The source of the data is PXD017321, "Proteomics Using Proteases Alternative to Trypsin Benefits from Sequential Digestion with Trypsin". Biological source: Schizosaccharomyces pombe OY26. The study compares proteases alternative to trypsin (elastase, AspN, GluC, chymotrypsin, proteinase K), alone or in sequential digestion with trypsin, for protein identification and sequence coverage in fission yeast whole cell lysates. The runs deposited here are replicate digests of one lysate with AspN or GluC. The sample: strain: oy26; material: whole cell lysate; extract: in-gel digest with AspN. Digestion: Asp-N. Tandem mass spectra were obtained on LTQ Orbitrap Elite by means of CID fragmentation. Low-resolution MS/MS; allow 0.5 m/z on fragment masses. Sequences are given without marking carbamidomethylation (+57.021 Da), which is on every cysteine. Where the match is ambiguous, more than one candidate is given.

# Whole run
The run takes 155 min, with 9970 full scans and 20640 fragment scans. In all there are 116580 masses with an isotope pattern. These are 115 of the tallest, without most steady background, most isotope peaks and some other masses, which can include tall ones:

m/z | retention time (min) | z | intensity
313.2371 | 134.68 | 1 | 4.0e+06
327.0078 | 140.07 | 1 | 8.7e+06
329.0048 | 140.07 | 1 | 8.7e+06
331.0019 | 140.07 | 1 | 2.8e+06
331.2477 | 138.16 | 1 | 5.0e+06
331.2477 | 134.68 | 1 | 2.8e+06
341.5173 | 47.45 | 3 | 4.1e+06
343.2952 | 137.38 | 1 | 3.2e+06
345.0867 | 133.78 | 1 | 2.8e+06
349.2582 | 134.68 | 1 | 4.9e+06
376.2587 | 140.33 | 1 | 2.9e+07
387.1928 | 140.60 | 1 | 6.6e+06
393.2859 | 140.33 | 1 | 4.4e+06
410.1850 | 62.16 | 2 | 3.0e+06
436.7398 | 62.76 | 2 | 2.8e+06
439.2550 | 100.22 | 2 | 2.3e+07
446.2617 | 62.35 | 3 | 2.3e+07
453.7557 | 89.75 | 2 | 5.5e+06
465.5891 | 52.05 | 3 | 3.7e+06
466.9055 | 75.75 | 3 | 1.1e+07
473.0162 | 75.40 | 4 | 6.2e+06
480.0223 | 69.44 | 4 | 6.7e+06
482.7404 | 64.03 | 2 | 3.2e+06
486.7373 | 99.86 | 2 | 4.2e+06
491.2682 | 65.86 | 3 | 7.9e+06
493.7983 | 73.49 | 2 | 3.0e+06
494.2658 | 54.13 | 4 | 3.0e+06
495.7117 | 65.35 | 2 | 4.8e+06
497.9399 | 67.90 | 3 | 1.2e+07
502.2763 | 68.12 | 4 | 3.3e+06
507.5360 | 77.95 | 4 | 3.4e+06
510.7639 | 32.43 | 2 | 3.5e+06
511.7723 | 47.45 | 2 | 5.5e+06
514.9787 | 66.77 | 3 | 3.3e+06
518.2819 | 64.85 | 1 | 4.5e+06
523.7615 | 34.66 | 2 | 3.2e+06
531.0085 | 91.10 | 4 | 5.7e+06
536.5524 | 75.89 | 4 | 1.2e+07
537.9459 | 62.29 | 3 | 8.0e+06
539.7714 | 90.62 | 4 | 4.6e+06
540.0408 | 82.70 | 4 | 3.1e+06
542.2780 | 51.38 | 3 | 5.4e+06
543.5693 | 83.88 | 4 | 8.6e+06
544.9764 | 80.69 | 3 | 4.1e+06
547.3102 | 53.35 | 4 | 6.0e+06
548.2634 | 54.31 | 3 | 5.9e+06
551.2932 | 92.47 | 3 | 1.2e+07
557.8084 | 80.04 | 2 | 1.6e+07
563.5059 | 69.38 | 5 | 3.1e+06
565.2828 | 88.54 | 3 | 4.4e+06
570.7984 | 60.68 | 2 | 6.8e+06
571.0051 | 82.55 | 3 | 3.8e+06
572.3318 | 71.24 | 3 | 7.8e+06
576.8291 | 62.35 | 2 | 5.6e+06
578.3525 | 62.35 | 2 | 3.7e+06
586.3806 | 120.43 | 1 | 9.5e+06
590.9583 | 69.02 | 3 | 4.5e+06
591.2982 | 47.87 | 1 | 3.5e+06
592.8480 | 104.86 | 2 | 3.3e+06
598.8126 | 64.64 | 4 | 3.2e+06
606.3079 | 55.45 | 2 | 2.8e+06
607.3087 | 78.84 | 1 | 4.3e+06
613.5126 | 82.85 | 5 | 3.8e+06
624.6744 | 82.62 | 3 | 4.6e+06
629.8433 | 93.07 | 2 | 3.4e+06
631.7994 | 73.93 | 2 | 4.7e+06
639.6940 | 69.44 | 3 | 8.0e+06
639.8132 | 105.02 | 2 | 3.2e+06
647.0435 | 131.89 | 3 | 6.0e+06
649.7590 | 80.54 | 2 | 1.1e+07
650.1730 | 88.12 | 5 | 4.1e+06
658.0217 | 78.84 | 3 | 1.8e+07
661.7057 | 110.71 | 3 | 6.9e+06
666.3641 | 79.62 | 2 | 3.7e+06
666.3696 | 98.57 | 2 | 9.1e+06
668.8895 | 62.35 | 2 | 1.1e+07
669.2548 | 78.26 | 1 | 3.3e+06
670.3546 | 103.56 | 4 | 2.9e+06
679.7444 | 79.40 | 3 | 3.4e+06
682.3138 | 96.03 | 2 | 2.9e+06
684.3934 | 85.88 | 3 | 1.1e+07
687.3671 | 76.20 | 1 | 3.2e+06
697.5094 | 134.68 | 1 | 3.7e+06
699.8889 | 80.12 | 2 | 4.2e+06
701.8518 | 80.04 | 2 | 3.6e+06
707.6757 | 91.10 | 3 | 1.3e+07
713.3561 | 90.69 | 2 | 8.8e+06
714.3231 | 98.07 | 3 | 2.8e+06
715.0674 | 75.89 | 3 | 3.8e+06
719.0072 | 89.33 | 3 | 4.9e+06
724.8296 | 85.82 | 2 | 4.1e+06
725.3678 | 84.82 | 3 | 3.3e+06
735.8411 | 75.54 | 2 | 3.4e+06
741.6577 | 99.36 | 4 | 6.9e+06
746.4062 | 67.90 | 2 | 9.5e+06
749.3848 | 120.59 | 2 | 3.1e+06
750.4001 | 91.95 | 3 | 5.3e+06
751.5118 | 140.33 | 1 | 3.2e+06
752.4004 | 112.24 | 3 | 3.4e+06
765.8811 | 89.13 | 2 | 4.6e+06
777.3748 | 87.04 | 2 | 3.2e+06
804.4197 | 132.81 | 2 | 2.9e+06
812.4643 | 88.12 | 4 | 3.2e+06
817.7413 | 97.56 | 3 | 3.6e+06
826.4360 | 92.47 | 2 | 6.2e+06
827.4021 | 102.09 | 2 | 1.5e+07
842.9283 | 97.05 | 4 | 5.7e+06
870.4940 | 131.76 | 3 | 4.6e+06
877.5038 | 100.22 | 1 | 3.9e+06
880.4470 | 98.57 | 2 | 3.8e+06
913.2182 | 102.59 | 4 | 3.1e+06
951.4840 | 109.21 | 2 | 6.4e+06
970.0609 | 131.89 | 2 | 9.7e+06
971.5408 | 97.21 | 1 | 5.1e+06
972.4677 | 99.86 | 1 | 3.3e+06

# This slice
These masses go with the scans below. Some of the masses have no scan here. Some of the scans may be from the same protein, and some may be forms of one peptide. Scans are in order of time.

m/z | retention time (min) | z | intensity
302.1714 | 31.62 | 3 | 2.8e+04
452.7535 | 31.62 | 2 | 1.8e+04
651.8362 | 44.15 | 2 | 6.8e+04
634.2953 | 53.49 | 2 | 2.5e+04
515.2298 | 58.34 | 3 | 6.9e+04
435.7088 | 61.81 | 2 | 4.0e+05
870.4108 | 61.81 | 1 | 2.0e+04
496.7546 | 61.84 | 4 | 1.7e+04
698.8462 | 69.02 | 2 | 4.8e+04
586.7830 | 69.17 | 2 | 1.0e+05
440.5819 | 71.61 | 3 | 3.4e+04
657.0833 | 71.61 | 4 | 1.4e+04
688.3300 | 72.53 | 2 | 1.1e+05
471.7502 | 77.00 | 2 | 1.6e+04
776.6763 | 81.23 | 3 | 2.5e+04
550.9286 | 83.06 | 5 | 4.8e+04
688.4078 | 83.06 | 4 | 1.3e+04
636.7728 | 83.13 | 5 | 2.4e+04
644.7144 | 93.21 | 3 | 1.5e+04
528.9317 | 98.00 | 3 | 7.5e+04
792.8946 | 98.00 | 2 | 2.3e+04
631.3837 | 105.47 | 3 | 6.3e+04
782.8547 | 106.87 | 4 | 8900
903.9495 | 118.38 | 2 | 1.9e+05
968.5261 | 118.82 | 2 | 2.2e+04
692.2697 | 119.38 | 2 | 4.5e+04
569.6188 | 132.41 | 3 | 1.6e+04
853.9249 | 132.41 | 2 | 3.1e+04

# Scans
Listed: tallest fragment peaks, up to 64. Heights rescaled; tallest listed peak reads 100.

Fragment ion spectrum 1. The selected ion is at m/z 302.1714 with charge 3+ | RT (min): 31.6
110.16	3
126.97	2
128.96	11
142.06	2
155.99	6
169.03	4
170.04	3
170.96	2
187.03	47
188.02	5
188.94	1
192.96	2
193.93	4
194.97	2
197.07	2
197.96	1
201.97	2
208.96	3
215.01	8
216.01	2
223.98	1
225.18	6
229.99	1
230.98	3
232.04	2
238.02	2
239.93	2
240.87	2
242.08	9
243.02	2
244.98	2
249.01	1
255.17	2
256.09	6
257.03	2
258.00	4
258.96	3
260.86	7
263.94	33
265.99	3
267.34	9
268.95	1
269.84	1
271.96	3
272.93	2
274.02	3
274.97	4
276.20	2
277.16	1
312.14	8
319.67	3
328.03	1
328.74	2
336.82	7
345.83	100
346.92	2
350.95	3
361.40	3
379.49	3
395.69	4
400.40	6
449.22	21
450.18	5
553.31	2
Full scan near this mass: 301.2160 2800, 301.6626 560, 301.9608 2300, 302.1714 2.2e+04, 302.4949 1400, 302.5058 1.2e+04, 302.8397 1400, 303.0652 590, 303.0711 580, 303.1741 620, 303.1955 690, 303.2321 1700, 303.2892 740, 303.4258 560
Ranking:
  DVLKHGVH [very high]
Source protein: Serine palmitoyltransferase 2 (lcb2, Q09925)
Ions assigned: 110.16 -> imm(H) | 155.99 -> y1 | 187.03 -> a2 | 215.01 -> b2 | 255.17 -> y2 | 263.94 -> y7^3 | 312.14 -> y3 | 345.83 -> y6^2 | 449.22 -> y4 | 450.18 -> y4 13C

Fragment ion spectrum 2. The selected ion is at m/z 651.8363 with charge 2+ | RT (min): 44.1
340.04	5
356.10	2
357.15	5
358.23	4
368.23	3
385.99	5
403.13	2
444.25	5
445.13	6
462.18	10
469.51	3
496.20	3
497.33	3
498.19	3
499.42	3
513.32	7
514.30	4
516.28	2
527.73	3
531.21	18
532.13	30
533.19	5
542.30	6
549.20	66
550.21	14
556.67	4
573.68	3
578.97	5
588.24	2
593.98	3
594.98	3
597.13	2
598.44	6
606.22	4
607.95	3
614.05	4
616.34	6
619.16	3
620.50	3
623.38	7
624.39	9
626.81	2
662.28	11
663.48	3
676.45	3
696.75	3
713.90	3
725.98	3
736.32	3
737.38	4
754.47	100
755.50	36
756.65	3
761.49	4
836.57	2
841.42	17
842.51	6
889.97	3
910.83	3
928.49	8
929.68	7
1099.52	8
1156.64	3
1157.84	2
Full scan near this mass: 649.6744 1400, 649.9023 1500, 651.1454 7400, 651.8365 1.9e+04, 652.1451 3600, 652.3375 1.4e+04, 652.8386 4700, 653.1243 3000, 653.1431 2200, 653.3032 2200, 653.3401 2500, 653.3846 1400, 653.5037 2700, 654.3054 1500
Ranking:
  GVEKQVISSGNGQ [very high]
Source protein: Peptidyl-prolyl cis-trans isomerase (fkh1, O42993)
Ions assigned: 357.15 -> y4-18 | 444.25 -> y5-18 | 445.13 -> y5-17 | 462.18 -> y5 | 531.21 -> y6-18 | 532.13 -> y6-17 | 533.19 -> y6-17 13C | 542.30 -> b5 | 549.20 -> y6 | 550.21 -> y6 13C | 624.39 -> b6-17 | 662.28 -> y7 | 736.32 -> b7-18 | 737.38 -> b7-17 | 754.47 -> b7 | 755.50 -> b7 13C | 841.42 -> b8 | 842.51 -> b8 13C | 928.49 -> b9 | 1099.52 -> b11 | 1156.64 -> b12 | 1157.84 -> b12 13C

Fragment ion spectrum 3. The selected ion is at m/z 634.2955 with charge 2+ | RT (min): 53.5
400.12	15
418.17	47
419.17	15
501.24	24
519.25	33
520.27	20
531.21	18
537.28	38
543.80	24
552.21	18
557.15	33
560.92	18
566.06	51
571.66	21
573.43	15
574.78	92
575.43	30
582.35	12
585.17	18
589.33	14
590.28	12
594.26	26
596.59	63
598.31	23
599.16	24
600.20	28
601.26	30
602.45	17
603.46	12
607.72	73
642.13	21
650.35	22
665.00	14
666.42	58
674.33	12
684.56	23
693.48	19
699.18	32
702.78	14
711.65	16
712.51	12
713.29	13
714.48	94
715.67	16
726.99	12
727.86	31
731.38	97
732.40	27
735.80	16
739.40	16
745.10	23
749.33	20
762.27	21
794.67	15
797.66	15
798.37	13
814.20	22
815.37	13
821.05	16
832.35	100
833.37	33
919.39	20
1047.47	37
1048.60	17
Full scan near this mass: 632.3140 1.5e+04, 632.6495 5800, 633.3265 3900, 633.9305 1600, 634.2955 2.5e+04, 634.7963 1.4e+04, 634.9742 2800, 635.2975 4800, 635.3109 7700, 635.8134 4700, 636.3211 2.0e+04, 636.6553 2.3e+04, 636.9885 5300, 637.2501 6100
Ranking:
  DKMNELTSQTT [very high]
Source protein: Ribosomal protein arginine N-methyltransferase rmt3 (rmt3, O13648)
Ions assigned: 537.28 -> y5 | 574.78 -> b10^2 | 600.20 -> b5-18 | 601.26 -> b5-17 | 650.35 -> y6 | 713.29 -> b6-18 | 731.38 -> b6 | 732.40 -> b6 13C | 832.35 -> b7 | 833.37 -> b7 13C | 919.39 -> b8 | 1047.47 -> b9 | 1048.60 -> b9 13C

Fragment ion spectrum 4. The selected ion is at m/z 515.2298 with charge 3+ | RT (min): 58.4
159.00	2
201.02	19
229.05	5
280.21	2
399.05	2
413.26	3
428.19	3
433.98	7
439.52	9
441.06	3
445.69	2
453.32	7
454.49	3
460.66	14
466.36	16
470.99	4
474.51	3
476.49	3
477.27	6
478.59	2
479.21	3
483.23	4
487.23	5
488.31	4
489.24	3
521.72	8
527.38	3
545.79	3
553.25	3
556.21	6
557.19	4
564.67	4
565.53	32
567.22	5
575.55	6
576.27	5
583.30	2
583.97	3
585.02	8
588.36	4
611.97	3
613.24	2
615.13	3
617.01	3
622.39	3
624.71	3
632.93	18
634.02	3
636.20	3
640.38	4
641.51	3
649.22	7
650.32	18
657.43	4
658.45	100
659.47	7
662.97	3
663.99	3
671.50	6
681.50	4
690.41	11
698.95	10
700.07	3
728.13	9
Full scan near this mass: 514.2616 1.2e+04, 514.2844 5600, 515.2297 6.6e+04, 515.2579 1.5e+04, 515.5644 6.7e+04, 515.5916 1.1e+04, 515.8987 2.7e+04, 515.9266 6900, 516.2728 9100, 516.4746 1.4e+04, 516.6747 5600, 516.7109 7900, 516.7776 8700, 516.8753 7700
Ranking:
  DLWSHCKEAHNF [very high]
Source protein: Ribosomal protein arginine N-methyltransferase rmt3 (rmt3, O13648)
Ions assigned: 159.00 -> imm(W) | 201.02 -> a2 | 229.05 -> b2 | 280.21 -> y2 | 439.52 -> y10^3 | 521.72 -> y8^2 | 565.53 -> y9^2 | 632.93 -> b10^2 | 658.45 -> y10^2

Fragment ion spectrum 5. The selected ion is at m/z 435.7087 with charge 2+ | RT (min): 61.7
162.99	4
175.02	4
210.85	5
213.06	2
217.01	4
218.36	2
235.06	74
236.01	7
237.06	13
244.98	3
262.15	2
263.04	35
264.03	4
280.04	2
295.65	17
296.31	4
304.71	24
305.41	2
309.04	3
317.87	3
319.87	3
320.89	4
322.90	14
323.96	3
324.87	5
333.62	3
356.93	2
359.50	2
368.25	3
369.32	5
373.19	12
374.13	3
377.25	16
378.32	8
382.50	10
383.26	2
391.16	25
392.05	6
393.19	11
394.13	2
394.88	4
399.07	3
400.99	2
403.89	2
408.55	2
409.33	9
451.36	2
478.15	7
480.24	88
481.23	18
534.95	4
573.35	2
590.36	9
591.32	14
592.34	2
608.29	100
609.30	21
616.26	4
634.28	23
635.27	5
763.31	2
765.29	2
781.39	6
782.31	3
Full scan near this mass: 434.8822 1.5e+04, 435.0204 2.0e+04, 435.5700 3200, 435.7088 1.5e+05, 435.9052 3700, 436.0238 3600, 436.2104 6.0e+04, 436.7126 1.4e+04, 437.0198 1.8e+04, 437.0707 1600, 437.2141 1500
Ranking:
  DFQSRFA [very high]
Source protein: High-affinity glucose transporter ght5 (ght5, P78831) (or a close relative)
Ions assigned: 235.06 -> a2 | 237.06 -> y2 | 244.98 -> b2-18 | 263.04 -> b2 | 295.65 -> y5-18^2 | 304.71 -> y5^2 | 373.19 -> b3-18 | 391.16 -> b3 | 392.05 -> b3 13C | 393.19 -> y3 | 394.13 -> y3 13C | 478.15 -> b4 | 480.24 -> y4 | 481.23 -> y4 13C | 590.36 -> y5-18 | 591.32 -> y5-17 | 592.34 -> y5-17 13C | 608.29 -> y5 | 609.30 -> y5 13C | 616.26 -> b5-18 | 634.28 -> b5 | 635.27 -> b5 13C | 763.31 -> b6-18 | 781.39 -> b6 | 782.31 -> b6 13C

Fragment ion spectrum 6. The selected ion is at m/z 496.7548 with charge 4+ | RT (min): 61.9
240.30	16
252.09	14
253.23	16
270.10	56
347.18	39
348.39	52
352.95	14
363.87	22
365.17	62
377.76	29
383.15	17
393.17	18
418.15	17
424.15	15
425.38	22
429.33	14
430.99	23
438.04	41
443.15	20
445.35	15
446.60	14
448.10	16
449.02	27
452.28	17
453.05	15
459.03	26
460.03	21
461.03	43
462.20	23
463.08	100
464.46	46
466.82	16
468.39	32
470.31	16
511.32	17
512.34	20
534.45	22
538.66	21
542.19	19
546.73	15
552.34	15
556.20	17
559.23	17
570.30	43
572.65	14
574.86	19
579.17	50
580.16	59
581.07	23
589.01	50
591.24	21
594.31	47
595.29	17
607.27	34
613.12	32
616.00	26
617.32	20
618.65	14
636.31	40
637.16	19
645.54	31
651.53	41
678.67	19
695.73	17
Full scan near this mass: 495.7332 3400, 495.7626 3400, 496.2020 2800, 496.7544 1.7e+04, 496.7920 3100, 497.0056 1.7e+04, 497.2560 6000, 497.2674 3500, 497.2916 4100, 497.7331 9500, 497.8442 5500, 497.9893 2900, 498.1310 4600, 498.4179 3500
Ranking:
  DRITMHYTGTLTN[+0.9840]GKKF [high]
Source protein: Peptidyl-prolyl cis-trans isomerase (fkh1, O42993)
Ions assigned: 464.46 -> b12^3 | 534.45 -> y10^2 | 589.01 -> b10^2 | 594.31 -> y5 | 595.29 -> y5 13C | 616.00 -> y11^2 | 617.32 -> b5 | 645.54 -> b11^2

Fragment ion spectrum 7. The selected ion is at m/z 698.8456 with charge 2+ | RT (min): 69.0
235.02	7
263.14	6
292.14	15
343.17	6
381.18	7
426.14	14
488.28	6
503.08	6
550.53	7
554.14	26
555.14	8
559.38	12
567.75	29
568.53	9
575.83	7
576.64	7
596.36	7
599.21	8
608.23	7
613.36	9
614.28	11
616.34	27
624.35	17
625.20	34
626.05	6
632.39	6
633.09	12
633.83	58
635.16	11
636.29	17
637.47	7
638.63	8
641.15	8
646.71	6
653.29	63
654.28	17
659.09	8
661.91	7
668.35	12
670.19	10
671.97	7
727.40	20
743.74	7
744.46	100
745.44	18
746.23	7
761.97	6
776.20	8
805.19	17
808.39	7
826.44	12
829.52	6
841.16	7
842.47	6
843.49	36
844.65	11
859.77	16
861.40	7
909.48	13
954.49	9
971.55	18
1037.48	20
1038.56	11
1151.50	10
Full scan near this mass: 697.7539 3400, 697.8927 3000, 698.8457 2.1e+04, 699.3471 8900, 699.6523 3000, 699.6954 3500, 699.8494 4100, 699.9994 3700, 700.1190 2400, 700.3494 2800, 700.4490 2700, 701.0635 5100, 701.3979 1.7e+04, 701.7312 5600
Ranking:
  DFYQVKQQNNL [very high]
Source protein: Ribosomal protein arginine N-methyltransferase rmt3 (rmt3, O13648)
Ions assigned: 263.14 -> b2 | 343.17 -> y3-17 | 426.14 -> b3 | 488.28 -> y4 | 554.14 -> b4 | 555.14 -> b4 13C | 599.21 -> y5-17 | 616.34 -> y5 | 636.29 -> b5-17 | 637.47 -> b5-17 13C | 653.29 -> b5 | 654.28 -> b5 13C | 727.40 -> y6-17 | 744.46 -> y6 | 745.44 -> y6 13C | 826.44 -> y7-17 | 843.49 -> y7 | 844.65 -> y7 13C | 909.48 -> b7 | 954.49 -> y8-17 | 971.55 -> y8 | 1037.48 -> b8 | 1038.56 -> b8 13C | 1151.50 -> b9

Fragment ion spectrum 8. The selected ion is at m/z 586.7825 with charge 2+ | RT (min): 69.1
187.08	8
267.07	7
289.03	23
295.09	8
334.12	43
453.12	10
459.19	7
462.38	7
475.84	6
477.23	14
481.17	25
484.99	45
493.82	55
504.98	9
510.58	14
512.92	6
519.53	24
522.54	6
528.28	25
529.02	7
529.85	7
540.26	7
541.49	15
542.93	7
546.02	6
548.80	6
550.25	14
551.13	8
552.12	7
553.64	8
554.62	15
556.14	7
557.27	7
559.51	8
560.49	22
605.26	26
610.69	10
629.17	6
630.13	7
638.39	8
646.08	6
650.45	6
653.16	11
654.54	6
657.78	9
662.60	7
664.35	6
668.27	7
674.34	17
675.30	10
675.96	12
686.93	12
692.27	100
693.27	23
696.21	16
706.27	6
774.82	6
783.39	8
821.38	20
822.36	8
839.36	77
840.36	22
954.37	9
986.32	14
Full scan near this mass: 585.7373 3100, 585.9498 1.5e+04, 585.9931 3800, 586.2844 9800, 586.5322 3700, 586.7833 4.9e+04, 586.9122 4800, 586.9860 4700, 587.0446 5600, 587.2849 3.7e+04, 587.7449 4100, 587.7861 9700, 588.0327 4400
Ranking:
  DAFFSKSGNTV [very high]
Source protein: V-type proton ATPase subunit a (vph1, O13742)
Ions assigned: 187.08 -> b2 | 334.12 -> b3 | 453.12 -> a4 | 459.19 -> y5-18 | 477.23 -> y5 | 481.17 -> b4 | 493.82 -> y9^2 | 528.28 -> b10^2 | 540.26 -> a5 | 550.25 -> b5-18 | 605.26 -> y6 | 668.27 -> a6 | 692.27 -> y7 | 693.27 -> y7 13C | 696.21 -> b6 | 783.39 -> b7 | 821.38 -> y8-18 | 839.36 -> y8 | 840.36 -> b8 | 954.37 -> b9 | 986.32 -> y9

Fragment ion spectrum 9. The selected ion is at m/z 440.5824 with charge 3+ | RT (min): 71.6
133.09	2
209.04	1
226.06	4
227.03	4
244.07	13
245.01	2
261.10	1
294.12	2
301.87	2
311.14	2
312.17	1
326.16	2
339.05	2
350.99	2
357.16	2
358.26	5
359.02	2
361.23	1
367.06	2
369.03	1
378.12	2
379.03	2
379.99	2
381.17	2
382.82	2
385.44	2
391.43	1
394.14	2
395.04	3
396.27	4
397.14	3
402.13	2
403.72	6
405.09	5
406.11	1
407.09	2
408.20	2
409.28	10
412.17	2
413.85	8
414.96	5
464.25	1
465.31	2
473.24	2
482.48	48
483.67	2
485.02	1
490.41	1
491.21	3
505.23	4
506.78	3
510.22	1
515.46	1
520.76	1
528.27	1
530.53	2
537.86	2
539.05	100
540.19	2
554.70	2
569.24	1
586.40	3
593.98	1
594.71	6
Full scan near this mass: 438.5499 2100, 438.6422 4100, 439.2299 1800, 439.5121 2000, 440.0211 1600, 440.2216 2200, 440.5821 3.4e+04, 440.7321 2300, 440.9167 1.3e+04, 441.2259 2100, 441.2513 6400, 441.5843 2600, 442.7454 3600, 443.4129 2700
Ranking:
  DQITFIRGKIE [very high]
Source protein: Ribosomal protein arginine N-methyltransferase rmt3 (rmt3, O13648)
Ions assigned: 226.06 -> b2-18 | 227.03 -> b2-17 | 244.07 -> b2 | 301.87 -> y5^2 | 357.16 -> b3 | 358.26 -> y6^2 | 482.48 -> y8^2 | 539.05 -> y9^2

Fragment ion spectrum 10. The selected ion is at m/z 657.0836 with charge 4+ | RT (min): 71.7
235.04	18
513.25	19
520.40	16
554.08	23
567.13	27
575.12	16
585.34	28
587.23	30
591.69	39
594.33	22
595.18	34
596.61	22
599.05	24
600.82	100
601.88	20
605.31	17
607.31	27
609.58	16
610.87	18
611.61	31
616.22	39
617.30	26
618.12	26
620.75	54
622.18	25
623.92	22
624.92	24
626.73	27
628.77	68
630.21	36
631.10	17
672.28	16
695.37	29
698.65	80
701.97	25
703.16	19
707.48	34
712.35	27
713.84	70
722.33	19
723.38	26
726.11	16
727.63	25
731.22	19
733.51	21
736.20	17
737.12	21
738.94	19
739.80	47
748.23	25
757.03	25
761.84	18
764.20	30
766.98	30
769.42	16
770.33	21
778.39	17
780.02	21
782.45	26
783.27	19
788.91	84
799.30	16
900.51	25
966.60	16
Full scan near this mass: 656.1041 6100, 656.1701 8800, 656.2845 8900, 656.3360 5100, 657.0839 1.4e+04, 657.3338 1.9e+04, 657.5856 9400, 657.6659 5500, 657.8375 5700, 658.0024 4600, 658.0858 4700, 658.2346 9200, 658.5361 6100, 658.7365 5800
Ranking:
  DFPKPGDRITMHYTGTLTN[+0.9840]GKKF [moderate]
Source protein: Peptidyl-prolyl cis-trans isomerase (fkh1, O42993), if the peptide is right
Ions assigned: 235.04 -> a2 | 585.34 -> b5 | 594.33 -> y5 | 616.22 -> y11^2 | 630.21 -> b11^2 | 695.37 -> y6 | 698.65 -> b12^2 | 780.02 -> b13^2 | 966.60 -> y9

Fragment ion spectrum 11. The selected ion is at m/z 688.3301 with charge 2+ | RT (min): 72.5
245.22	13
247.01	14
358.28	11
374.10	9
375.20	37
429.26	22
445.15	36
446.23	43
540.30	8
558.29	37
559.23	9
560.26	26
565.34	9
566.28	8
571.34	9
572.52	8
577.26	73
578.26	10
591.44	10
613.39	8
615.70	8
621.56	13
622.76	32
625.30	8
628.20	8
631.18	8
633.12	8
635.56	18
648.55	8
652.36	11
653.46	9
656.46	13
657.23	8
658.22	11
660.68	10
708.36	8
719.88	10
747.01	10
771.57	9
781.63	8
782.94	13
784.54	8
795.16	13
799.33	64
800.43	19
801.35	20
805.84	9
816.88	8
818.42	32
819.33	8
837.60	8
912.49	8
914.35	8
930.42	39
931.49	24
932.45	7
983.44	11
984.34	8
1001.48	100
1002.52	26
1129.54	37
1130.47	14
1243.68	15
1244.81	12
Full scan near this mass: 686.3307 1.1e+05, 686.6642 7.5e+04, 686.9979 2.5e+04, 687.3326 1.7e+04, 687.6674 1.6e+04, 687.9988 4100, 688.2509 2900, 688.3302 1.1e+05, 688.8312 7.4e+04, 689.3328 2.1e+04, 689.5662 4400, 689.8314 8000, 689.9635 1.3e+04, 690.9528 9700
Ranking:
  DEEALQIMAKNN [very high]
Source protein: High-affinity glucose transporter ght5 (ght5, P78831)
Ions assigned: 245.22 -> b2 | 247.01 -> y2 | 374.10 -> b3 | 375.20 -> y3 | 445.15 -> b4 | 446.23 -> y4 | 540.30 -> b5-18 | 558.29 -> b5 | 560.26 -> y5-17 | 577.26 -> y5 | 578.26 -> y5 13C | 613.39 -> b11-18^2 | 622.76 -> b11^2 | 799.33 -> b7 | 800.43 -> b7 13C | 801.35 -> y7-17 | 818.42 -> y7 | 819.33 -> y7 13C | 912.49 -> b8-18 | 930.42 -> b8 | 931.49 -> y8 | 932.45 -> y8 13C | 983.44 -> b9-18 | 984.34 -> b9-18 13C | 1001.48 -> b9 | 1002.52 -> y9 | 1129.54 -> b10 | 1130.47 -> b10 13C | 1243.68 -> b11 | 1244.81 -> b11 13C

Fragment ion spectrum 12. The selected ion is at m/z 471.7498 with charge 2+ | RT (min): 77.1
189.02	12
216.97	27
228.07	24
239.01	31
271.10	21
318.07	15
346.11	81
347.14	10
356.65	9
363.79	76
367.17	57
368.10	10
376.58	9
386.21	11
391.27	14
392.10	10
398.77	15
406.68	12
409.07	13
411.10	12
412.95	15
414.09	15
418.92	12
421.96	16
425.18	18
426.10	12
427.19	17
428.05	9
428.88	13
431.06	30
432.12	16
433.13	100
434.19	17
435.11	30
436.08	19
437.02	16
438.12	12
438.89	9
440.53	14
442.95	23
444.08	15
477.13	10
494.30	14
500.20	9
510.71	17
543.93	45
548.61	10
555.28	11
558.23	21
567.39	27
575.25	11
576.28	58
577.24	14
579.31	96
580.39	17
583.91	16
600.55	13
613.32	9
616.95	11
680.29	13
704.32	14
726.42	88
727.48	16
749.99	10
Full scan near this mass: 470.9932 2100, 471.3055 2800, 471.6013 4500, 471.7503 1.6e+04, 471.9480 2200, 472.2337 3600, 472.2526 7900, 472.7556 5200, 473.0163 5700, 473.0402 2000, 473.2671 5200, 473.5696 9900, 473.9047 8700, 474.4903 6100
Ranking:
  DTFLVKYG [very high]
Source protein: Putative dipeptidyl aminopeptidase C2E11.08 (SPAC2E11.08, O14073)
Ions assigned: 189.02 -> a2 | 216.97 -> b2 | 239.01 -> y2 | 346.11 -> b3-18 | 363.79 -> y6^2 | 367.17 -> y3 | 368.10 -> y3 13C | 477.13 -> b4 | 558.23 -> b5-18 | 576.28 -> b5 | 577.24 -> b5 13C | 579.31 -> y5 | 580.39 -> y5 13C | 704.32 -> b6 | 726.42 -> y6 | 727.48 -> y6 13C

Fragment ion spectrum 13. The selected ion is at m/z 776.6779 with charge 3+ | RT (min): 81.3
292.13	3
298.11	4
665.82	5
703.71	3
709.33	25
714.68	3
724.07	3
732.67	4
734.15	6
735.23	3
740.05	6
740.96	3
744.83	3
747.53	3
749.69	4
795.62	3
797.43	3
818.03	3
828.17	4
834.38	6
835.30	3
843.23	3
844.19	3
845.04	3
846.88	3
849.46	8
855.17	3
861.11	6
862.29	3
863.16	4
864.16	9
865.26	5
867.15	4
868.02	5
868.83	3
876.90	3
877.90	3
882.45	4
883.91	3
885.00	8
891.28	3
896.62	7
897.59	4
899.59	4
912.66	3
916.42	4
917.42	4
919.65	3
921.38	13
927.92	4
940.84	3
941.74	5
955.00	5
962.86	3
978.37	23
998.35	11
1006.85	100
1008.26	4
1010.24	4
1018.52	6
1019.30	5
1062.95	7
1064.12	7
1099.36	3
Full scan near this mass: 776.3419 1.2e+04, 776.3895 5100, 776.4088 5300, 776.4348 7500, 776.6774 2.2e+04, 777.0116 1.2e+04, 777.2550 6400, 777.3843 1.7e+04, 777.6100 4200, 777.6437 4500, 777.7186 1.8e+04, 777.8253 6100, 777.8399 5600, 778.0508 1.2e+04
Ranking:
  DSLGNDCVHVCTKYGSLECL at M+1 [high]
Source protein: Ankyrin repeat-containing protein C105.02c (SPAC105.02c, Q9P7I0)
Ions assigned: 292.13 -> y2 | 709.33 -> y18^3 | 921.38 -> y15^2 | 978.37 -> y16^2 | 998.35 -> b9 | 1006.85 -> y17^2

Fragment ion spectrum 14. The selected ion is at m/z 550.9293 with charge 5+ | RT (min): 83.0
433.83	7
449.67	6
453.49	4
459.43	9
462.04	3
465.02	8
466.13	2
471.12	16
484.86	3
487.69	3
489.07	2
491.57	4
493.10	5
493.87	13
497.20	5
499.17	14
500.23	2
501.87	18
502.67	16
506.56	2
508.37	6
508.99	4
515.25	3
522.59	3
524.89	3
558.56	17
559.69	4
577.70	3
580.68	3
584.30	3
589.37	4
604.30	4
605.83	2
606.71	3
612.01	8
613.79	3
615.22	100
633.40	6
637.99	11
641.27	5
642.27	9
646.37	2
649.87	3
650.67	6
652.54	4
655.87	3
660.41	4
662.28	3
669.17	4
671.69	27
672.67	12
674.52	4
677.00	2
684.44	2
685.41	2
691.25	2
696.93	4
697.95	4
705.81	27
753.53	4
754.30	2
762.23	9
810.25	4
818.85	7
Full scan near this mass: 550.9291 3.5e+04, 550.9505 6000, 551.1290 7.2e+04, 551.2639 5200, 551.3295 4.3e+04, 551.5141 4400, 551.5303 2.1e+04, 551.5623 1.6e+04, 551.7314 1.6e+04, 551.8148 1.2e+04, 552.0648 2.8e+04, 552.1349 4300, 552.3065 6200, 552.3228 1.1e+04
Ranking:
  DAEIKKLKLQNQLLISQLEEIRK [high]
Source protein: Ribosomal protein arginine N-methyltransferase rmt3 (rmt3, O13648)
Ions assigned: 501.87 -> y8^2 | 558.56 -> y9^2 | 615.22 -> y10^2 | 671.69 -> y11^2 | 685.41 -> b6 | 705.81 -> b12^2 | 762.23 -> b13^2

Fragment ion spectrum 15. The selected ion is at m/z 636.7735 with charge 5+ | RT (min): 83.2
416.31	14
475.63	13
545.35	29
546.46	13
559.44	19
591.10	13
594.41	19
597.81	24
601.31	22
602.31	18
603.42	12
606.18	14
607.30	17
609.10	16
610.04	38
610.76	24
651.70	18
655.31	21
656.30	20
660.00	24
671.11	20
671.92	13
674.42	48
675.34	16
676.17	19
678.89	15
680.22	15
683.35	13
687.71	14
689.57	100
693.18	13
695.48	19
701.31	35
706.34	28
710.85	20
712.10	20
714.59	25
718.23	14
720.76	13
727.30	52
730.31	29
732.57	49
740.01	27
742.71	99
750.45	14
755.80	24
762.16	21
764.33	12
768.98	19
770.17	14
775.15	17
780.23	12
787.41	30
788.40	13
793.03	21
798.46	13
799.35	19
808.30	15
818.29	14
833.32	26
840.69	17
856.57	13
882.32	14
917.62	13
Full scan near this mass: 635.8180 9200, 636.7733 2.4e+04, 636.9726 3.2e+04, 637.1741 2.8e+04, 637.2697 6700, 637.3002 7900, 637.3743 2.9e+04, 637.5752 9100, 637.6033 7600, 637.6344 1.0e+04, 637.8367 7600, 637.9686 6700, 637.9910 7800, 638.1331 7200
Ranking:
  DVSKDAEIKKLKLQNQLLISQLEEIRK [very high]
Source protein: Ribosomal protein arginine N-methyltransferase rmt3 (rmt3, O13648)
Ions assigned: 416.31 -> y3 | 545.35 -> y4 or b5 | 674.42 -> y5 | 675.34 -> y5 13C | 689.57 -> y17^3 or b18^3 | 732.57 -> y18^3 | 787.41 -> y6 | 788.40 -> y6 13C

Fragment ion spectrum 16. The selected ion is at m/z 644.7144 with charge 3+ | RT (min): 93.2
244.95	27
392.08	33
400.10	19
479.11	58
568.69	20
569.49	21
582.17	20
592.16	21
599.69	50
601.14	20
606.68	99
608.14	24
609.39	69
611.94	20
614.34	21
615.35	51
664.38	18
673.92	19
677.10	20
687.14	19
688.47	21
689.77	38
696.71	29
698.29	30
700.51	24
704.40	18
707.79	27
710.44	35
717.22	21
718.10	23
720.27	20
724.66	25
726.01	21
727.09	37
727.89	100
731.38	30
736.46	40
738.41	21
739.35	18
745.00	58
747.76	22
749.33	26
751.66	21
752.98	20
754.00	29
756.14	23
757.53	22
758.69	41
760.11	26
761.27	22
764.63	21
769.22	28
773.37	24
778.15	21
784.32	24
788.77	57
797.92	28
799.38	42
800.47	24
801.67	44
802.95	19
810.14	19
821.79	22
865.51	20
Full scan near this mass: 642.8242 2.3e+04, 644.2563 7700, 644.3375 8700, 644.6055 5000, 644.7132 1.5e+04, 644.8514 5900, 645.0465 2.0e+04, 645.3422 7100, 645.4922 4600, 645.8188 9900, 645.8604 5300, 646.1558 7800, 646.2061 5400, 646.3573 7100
Ranking:
  DLKAANLLIDNHGILKIA [high]
Source protein: Probable cyclin-dependent kinase 9 (cdk9, Q96WV9)
Ions assigned: 606.68 -> y17^3 | 614.34 -> y6 | 615.35 -> b17^3 | 688.47 -> b13^2 | 745.00 -> b14^2 | 751.66 -> y7 | 752.98 -> y14^2 | 788.77 -> y15^2 | 801.67 -> b15^2 | 865.51 -> y8 or b16^2

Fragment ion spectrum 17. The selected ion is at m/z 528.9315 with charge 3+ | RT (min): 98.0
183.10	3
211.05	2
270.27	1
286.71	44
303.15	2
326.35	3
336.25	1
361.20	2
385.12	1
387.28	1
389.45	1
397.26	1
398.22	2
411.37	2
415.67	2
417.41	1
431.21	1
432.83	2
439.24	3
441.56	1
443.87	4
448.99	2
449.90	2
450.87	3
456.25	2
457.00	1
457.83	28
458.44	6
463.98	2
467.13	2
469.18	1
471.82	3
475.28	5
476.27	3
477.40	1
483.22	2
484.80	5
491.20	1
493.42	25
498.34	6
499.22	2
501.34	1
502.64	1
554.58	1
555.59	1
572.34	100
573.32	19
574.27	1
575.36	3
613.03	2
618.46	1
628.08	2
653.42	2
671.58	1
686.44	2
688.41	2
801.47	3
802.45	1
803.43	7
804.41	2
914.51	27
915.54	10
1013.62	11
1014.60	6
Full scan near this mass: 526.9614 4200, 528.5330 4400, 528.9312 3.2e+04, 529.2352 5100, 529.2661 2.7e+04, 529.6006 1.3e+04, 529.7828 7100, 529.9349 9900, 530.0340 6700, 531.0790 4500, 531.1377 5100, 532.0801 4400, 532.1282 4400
Ranking:
  DGFRPIDLVPGDFH [very high]
Source protein: Ankyrin repeat-containing protein C105.02c (SPAC105.02c, Q9P7I0)
Ions assigned: 286.71 -> y5^2 | 448.99 -> b8-18^2 | 457.83 -> b8^2 | 475.28 -> y4 | 572.34 -> y5 | 575.36 -> b11-18^2 | 653.42 -> y6-18 | 801.47 -> b7 | 802.45 -> b7 13C | 914.51 -> b8 | 915.54 -> b8 13C | 1013.62 -> b9 | 1014.60 -> b9 13C

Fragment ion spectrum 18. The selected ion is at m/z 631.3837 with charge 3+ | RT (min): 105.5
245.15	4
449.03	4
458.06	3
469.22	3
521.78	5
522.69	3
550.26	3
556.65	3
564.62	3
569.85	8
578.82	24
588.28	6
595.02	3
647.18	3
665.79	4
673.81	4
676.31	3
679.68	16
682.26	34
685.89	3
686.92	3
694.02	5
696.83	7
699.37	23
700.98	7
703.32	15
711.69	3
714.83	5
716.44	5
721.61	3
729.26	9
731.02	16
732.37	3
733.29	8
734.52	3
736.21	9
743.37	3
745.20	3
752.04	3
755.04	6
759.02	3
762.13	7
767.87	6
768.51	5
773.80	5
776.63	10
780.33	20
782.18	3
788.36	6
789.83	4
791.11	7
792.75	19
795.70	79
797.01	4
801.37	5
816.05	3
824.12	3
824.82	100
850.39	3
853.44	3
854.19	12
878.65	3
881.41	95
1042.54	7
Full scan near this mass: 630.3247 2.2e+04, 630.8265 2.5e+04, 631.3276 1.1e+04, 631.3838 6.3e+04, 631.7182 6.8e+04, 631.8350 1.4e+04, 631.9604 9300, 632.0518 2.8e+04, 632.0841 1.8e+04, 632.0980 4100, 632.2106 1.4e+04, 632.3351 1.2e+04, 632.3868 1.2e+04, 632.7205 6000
Ranking:
  DAFVSVNPKPRPILILL [high]
Source protein: Protein sly1 (sly1, O74534)
Ions assigned: 245.15 -> y2 | 569.85 -> y15^3 | 686.92 -> y12^2 | 733.29 -> b7 | 780.33 -> y14^2 | 824.82 -> b15^2 | 881.41 -> b16^2

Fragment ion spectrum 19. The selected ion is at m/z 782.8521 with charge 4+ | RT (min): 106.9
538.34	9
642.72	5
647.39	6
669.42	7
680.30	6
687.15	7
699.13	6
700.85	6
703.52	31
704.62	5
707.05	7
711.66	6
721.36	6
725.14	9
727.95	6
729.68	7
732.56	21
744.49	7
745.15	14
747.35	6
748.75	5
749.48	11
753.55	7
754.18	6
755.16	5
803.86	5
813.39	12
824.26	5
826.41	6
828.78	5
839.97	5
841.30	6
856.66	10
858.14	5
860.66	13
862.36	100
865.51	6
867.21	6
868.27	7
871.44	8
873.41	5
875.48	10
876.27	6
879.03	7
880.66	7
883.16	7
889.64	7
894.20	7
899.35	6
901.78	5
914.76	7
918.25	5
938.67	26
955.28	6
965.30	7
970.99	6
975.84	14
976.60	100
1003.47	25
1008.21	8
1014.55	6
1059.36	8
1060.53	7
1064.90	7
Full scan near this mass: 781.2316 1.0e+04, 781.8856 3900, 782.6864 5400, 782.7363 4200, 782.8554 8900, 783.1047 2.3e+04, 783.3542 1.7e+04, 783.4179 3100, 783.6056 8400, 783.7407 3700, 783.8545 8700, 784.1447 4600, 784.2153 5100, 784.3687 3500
Ranking: unknown

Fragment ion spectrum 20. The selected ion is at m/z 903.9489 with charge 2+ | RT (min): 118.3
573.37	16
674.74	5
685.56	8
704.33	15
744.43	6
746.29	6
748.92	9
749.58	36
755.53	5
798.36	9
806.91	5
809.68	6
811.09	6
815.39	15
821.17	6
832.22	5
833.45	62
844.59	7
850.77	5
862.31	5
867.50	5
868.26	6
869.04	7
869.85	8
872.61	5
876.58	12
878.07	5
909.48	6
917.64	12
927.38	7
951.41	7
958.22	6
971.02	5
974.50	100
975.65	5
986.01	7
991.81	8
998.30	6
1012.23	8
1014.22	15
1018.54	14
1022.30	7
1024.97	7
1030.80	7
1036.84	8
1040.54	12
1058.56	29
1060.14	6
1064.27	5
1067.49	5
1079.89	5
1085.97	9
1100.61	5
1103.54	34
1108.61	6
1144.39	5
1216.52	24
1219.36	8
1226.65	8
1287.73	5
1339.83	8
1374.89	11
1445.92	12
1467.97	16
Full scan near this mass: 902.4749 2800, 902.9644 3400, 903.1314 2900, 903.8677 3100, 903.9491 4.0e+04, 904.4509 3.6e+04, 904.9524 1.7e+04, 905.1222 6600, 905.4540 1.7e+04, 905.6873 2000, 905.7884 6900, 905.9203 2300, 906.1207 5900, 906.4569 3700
Ranking:
  DVFASALEGPAPALQYSA [very high]
Source protein: Ankyrin repeat-containing protein C105.02c (SPAC105.02c, Q9P7I0)
Ions assigned: 573.37 -> b6-18 | 704.33 -> b7 | 749.58 -> y7 | 815.39 -> b8-18 | 833.45 -> b8 | 872.61 -> b9-18 | 917.64 -> y9 | 974.50 -> y10 | 975.65 -> y10 13C | 1040.54 -> b11-18 | 1058.56 -> b11 | 1103.54 -> y11 | 1216.52 -> y12 | 1226.65 -> b13 | 1287.73 -> y13 | 1339.83 -> b14 | 1374.89 -> y14 | 1445.92 -> y15 | 1467.97 -> b15

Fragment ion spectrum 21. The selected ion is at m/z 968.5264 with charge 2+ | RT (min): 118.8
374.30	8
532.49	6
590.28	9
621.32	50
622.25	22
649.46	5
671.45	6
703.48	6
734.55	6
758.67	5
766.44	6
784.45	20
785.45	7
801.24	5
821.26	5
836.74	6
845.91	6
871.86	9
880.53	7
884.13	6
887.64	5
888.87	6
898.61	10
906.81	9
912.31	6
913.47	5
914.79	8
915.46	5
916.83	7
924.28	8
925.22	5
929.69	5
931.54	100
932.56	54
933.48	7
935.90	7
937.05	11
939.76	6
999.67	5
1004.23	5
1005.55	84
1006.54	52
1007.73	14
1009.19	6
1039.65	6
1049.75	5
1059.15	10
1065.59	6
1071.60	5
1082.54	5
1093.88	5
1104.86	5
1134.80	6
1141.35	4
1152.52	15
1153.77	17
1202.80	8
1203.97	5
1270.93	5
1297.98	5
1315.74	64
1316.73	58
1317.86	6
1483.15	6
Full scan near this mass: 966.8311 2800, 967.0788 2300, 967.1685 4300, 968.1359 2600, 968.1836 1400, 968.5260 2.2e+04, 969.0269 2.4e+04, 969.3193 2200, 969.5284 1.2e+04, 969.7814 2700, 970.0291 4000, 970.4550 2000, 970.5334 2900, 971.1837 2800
Ranking:
  DLLSNKLFPSSIPLYASA [high]
Source protein: Midasin (mdn1, O94248)
Ions assigned: 621.32 -> y6 | 622.25 -> y6 13C | 671.45 -> b6 | 734.55 -> y7 | 766.44 -> b7-18 | 784.45 -> b7 | 785.45 -> b7 13C | 924.28 -> b17^2 | 931.54 -> b8 | 932.56 -> b8 13C | 1005.55 -> y10 | 1006.54 -> y10 13C | 1152.52 -> y11 | 1202.80 -> b11 | 1203.97 -> b11 13C | 1315.74 -> b12 | 1316.73 -> b12 13C

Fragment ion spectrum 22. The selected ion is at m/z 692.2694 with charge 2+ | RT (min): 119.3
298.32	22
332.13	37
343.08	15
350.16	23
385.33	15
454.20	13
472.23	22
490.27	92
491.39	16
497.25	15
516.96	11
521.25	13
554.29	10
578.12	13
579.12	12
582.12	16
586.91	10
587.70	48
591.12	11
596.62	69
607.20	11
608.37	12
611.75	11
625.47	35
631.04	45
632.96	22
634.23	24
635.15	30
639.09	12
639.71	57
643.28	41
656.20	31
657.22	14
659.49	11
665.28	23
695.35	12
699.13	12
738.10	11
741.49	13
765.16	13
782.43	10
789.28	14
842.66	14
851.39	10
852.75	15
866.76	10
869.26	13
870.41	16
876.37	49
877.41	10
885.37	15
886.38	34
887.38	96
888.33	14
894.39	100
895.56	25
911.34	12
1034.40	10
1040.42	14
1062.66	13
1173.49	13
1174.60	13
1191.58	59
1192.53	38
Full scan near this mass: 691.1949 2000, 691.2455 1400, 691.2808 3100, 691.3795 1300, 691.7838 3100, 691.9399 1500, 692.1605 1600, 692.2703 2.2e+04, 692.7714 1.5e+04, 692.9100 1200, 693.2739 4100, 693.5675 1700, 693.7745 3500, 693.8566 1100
Ranking: no confident match

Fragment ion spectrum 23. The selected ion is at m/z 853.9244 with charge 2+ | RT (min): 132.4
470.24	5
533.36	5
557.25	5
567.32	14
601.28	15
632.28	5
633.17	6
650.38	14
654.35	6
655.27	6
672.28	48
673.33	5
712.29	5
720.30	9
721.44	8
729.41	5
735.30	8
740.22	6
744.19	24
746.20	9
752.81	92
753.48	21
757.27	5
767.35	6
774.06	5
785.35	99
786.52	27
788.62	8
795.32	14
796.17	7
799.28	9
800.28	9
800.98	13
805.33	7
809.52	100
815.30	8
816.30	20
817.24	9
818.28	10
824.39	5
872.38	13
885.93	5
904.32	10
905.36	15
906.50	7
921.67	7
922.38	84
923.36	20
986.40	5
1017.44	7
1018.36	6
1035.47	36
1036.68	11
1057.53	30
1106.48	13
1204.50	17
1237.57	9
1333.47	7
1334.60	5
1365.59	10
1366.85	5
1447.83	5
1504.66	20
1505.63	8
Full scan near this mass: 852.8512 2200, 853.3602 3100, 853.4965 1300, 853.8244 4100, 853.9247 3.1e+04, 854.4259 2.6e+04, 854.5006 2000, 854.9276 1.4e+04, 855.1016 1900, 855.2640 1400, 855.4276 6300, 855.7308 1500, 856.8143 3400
Ranking:
  DIIQMAISNAFENGLA [very high]
Source protein: Ribosomal protein arginine N-methyltransferase rmt3 (rmt3, O13648)
Ions assigned: 470.24 -> b4 | 601.28 -> b5 | 632.28 -> y6-18 | 633.17 -> y6-17 | 650.38 -> y6 | 654.35 -> b6-18 | 655.27 -> b6-17 | 672.28 -> b6 | 673.33 -> b6 13C | 767.35 -> b7-18 | 785.35 -> b7 | 786.52 -> b7 13C | 818.28 -> y8-17 | 872.38 -> b8 | 904.32 -> y9-18 | 905.36 -> y9-17 | 906.50 -> y9-17 13C | 922.38 -> y9 | 923.36 -> y9 13C | 986.40 -> b9 | 1017.44 -> y10-18 | 1035.47 -> y10 | 1057.53 -> b10 | 1106.48 -> y11 | 1204.50 -> b11 | 1237.57 -> y12 | 1333.47 -> b12 | 1334.60 -> b12 13C | 1365.59 -> y13 | 1504.66 -> b14 | 1505.63 -> b14 13C

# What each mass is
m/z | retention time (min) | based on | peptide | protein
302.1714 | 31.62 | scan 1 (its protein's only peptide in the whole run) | DVLKHGVH | lcb2 (rests on one peptide)
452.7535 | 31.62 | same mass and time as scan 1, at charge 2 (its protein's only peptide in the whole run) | DVLKHGVH | lcb2 (rests on one peptide)
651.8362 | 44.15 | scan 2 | GVEKQVISSGNGQ | fkh1
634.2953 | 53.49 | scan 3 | DKMNELTSQTT | rmt3
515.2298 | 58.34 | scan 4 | DLWSHCKEAHNF | rmt3
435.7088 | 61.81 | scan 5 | DFQSRFA | ght5 (or a close relative)
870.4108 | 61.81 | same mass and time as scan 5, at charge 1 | DFQSRFA | ght5 (or a close relative)
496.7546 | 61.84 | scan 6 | DRITMHYTGTLTN[+0.9840]GKKF | fkh1
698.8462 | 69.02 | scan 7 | DFYQVKQQNNL | rmt3
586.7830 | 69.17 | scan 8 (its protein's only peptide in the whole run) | DAFFSKSGNTV | vph1 (rests on one peptide)
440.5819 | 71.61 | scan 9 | DQITFIRGKIE | rmt3
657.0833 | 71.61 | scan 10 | DFPKPGDRITMHYTGTLTN[+0.9840]GKKF (uncertain) | fkh1, if the peptide is right
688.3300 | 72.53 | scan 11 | DEEALQIMAKNN | ght5
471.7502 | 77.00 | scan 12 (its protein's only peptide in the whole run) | DTFLVKYG | SPAC2E11.08 (rests on one peptide)
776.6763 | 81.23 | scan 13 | DSLGNDCVHVCTKYGSLECL at M+1 | SPAC105.02c
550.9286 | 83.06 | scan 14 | DAEIKKLKLQNQLLISQLEEIRK | rmt3
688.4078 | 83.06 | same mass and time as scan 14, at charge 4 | DAEIKKLKLQNQLLISQLEEIRK | rmt3
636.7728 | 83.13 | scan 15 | DVSKDAEIKKLKLQNQLLISQLEEIRK | rmt3
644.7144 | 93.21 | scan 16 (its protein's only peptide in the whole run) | DLKAANLLIDNHGILKIA | cdk9 (rests on one peptide)
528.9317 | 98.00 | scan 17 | DGFRPIDLVPGDFH | SPAC105.02c
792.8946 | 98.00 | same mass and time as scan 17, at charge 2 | DGFRPIDLVPGDFH | SPAC105.02c
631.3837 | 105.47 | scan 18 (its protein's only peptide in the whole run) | DAFVSVNPKPRPILILL | sly1 (rests on one peptide)
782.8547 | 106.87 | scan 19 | unlabelled | -
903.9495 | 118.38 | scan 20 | DVFASALEGPAPALQYSA | SPAC105.02c
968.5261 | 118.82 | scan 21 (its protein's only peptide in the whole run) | DLLSNKLFPSSIPLYASA | mdn1 (rests on one peptide)
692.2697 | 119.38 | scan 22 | unlabelled | -
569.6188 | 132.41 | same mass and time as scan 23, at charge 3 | DIIQMAISNAFENGLA | rmt3
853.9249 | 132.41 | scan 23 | DIIQMAISNAFENGLA | rmt3

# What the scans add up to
- Scans 2 and 6: 2 peptides of Peptidyl-prolyl cis-trans isomerase (fkh1, O42993). These scans cover residues 2-14 and 21-37 of its 112 residues. Scan 10 may belong here too.
- Scans 3, 4, 7, 9, 14, 15 and 23: 7 peptides of Ribosomal protein arginine N-methyltransferase rmt3 (rmt3, O13648). These scans cover residues 72-94, 167-204 and 288-314 of its 543 residues.
- Scans 5 and 11: 2 peptides of High-affinity glucose transporter ght5 (ght5, P78831). These scans cover residues 35-41 and 212-223 of its 546 residues. 1 of the peptides could also come from a close relative.
- Scans 13, 17 and 20: 3 peptides of Ankyrin repeat-containing protein C105.02c (SPAC105.02c, Q9P7I0). These scans cover residues 44-63 and 120-151 of its 170 residues.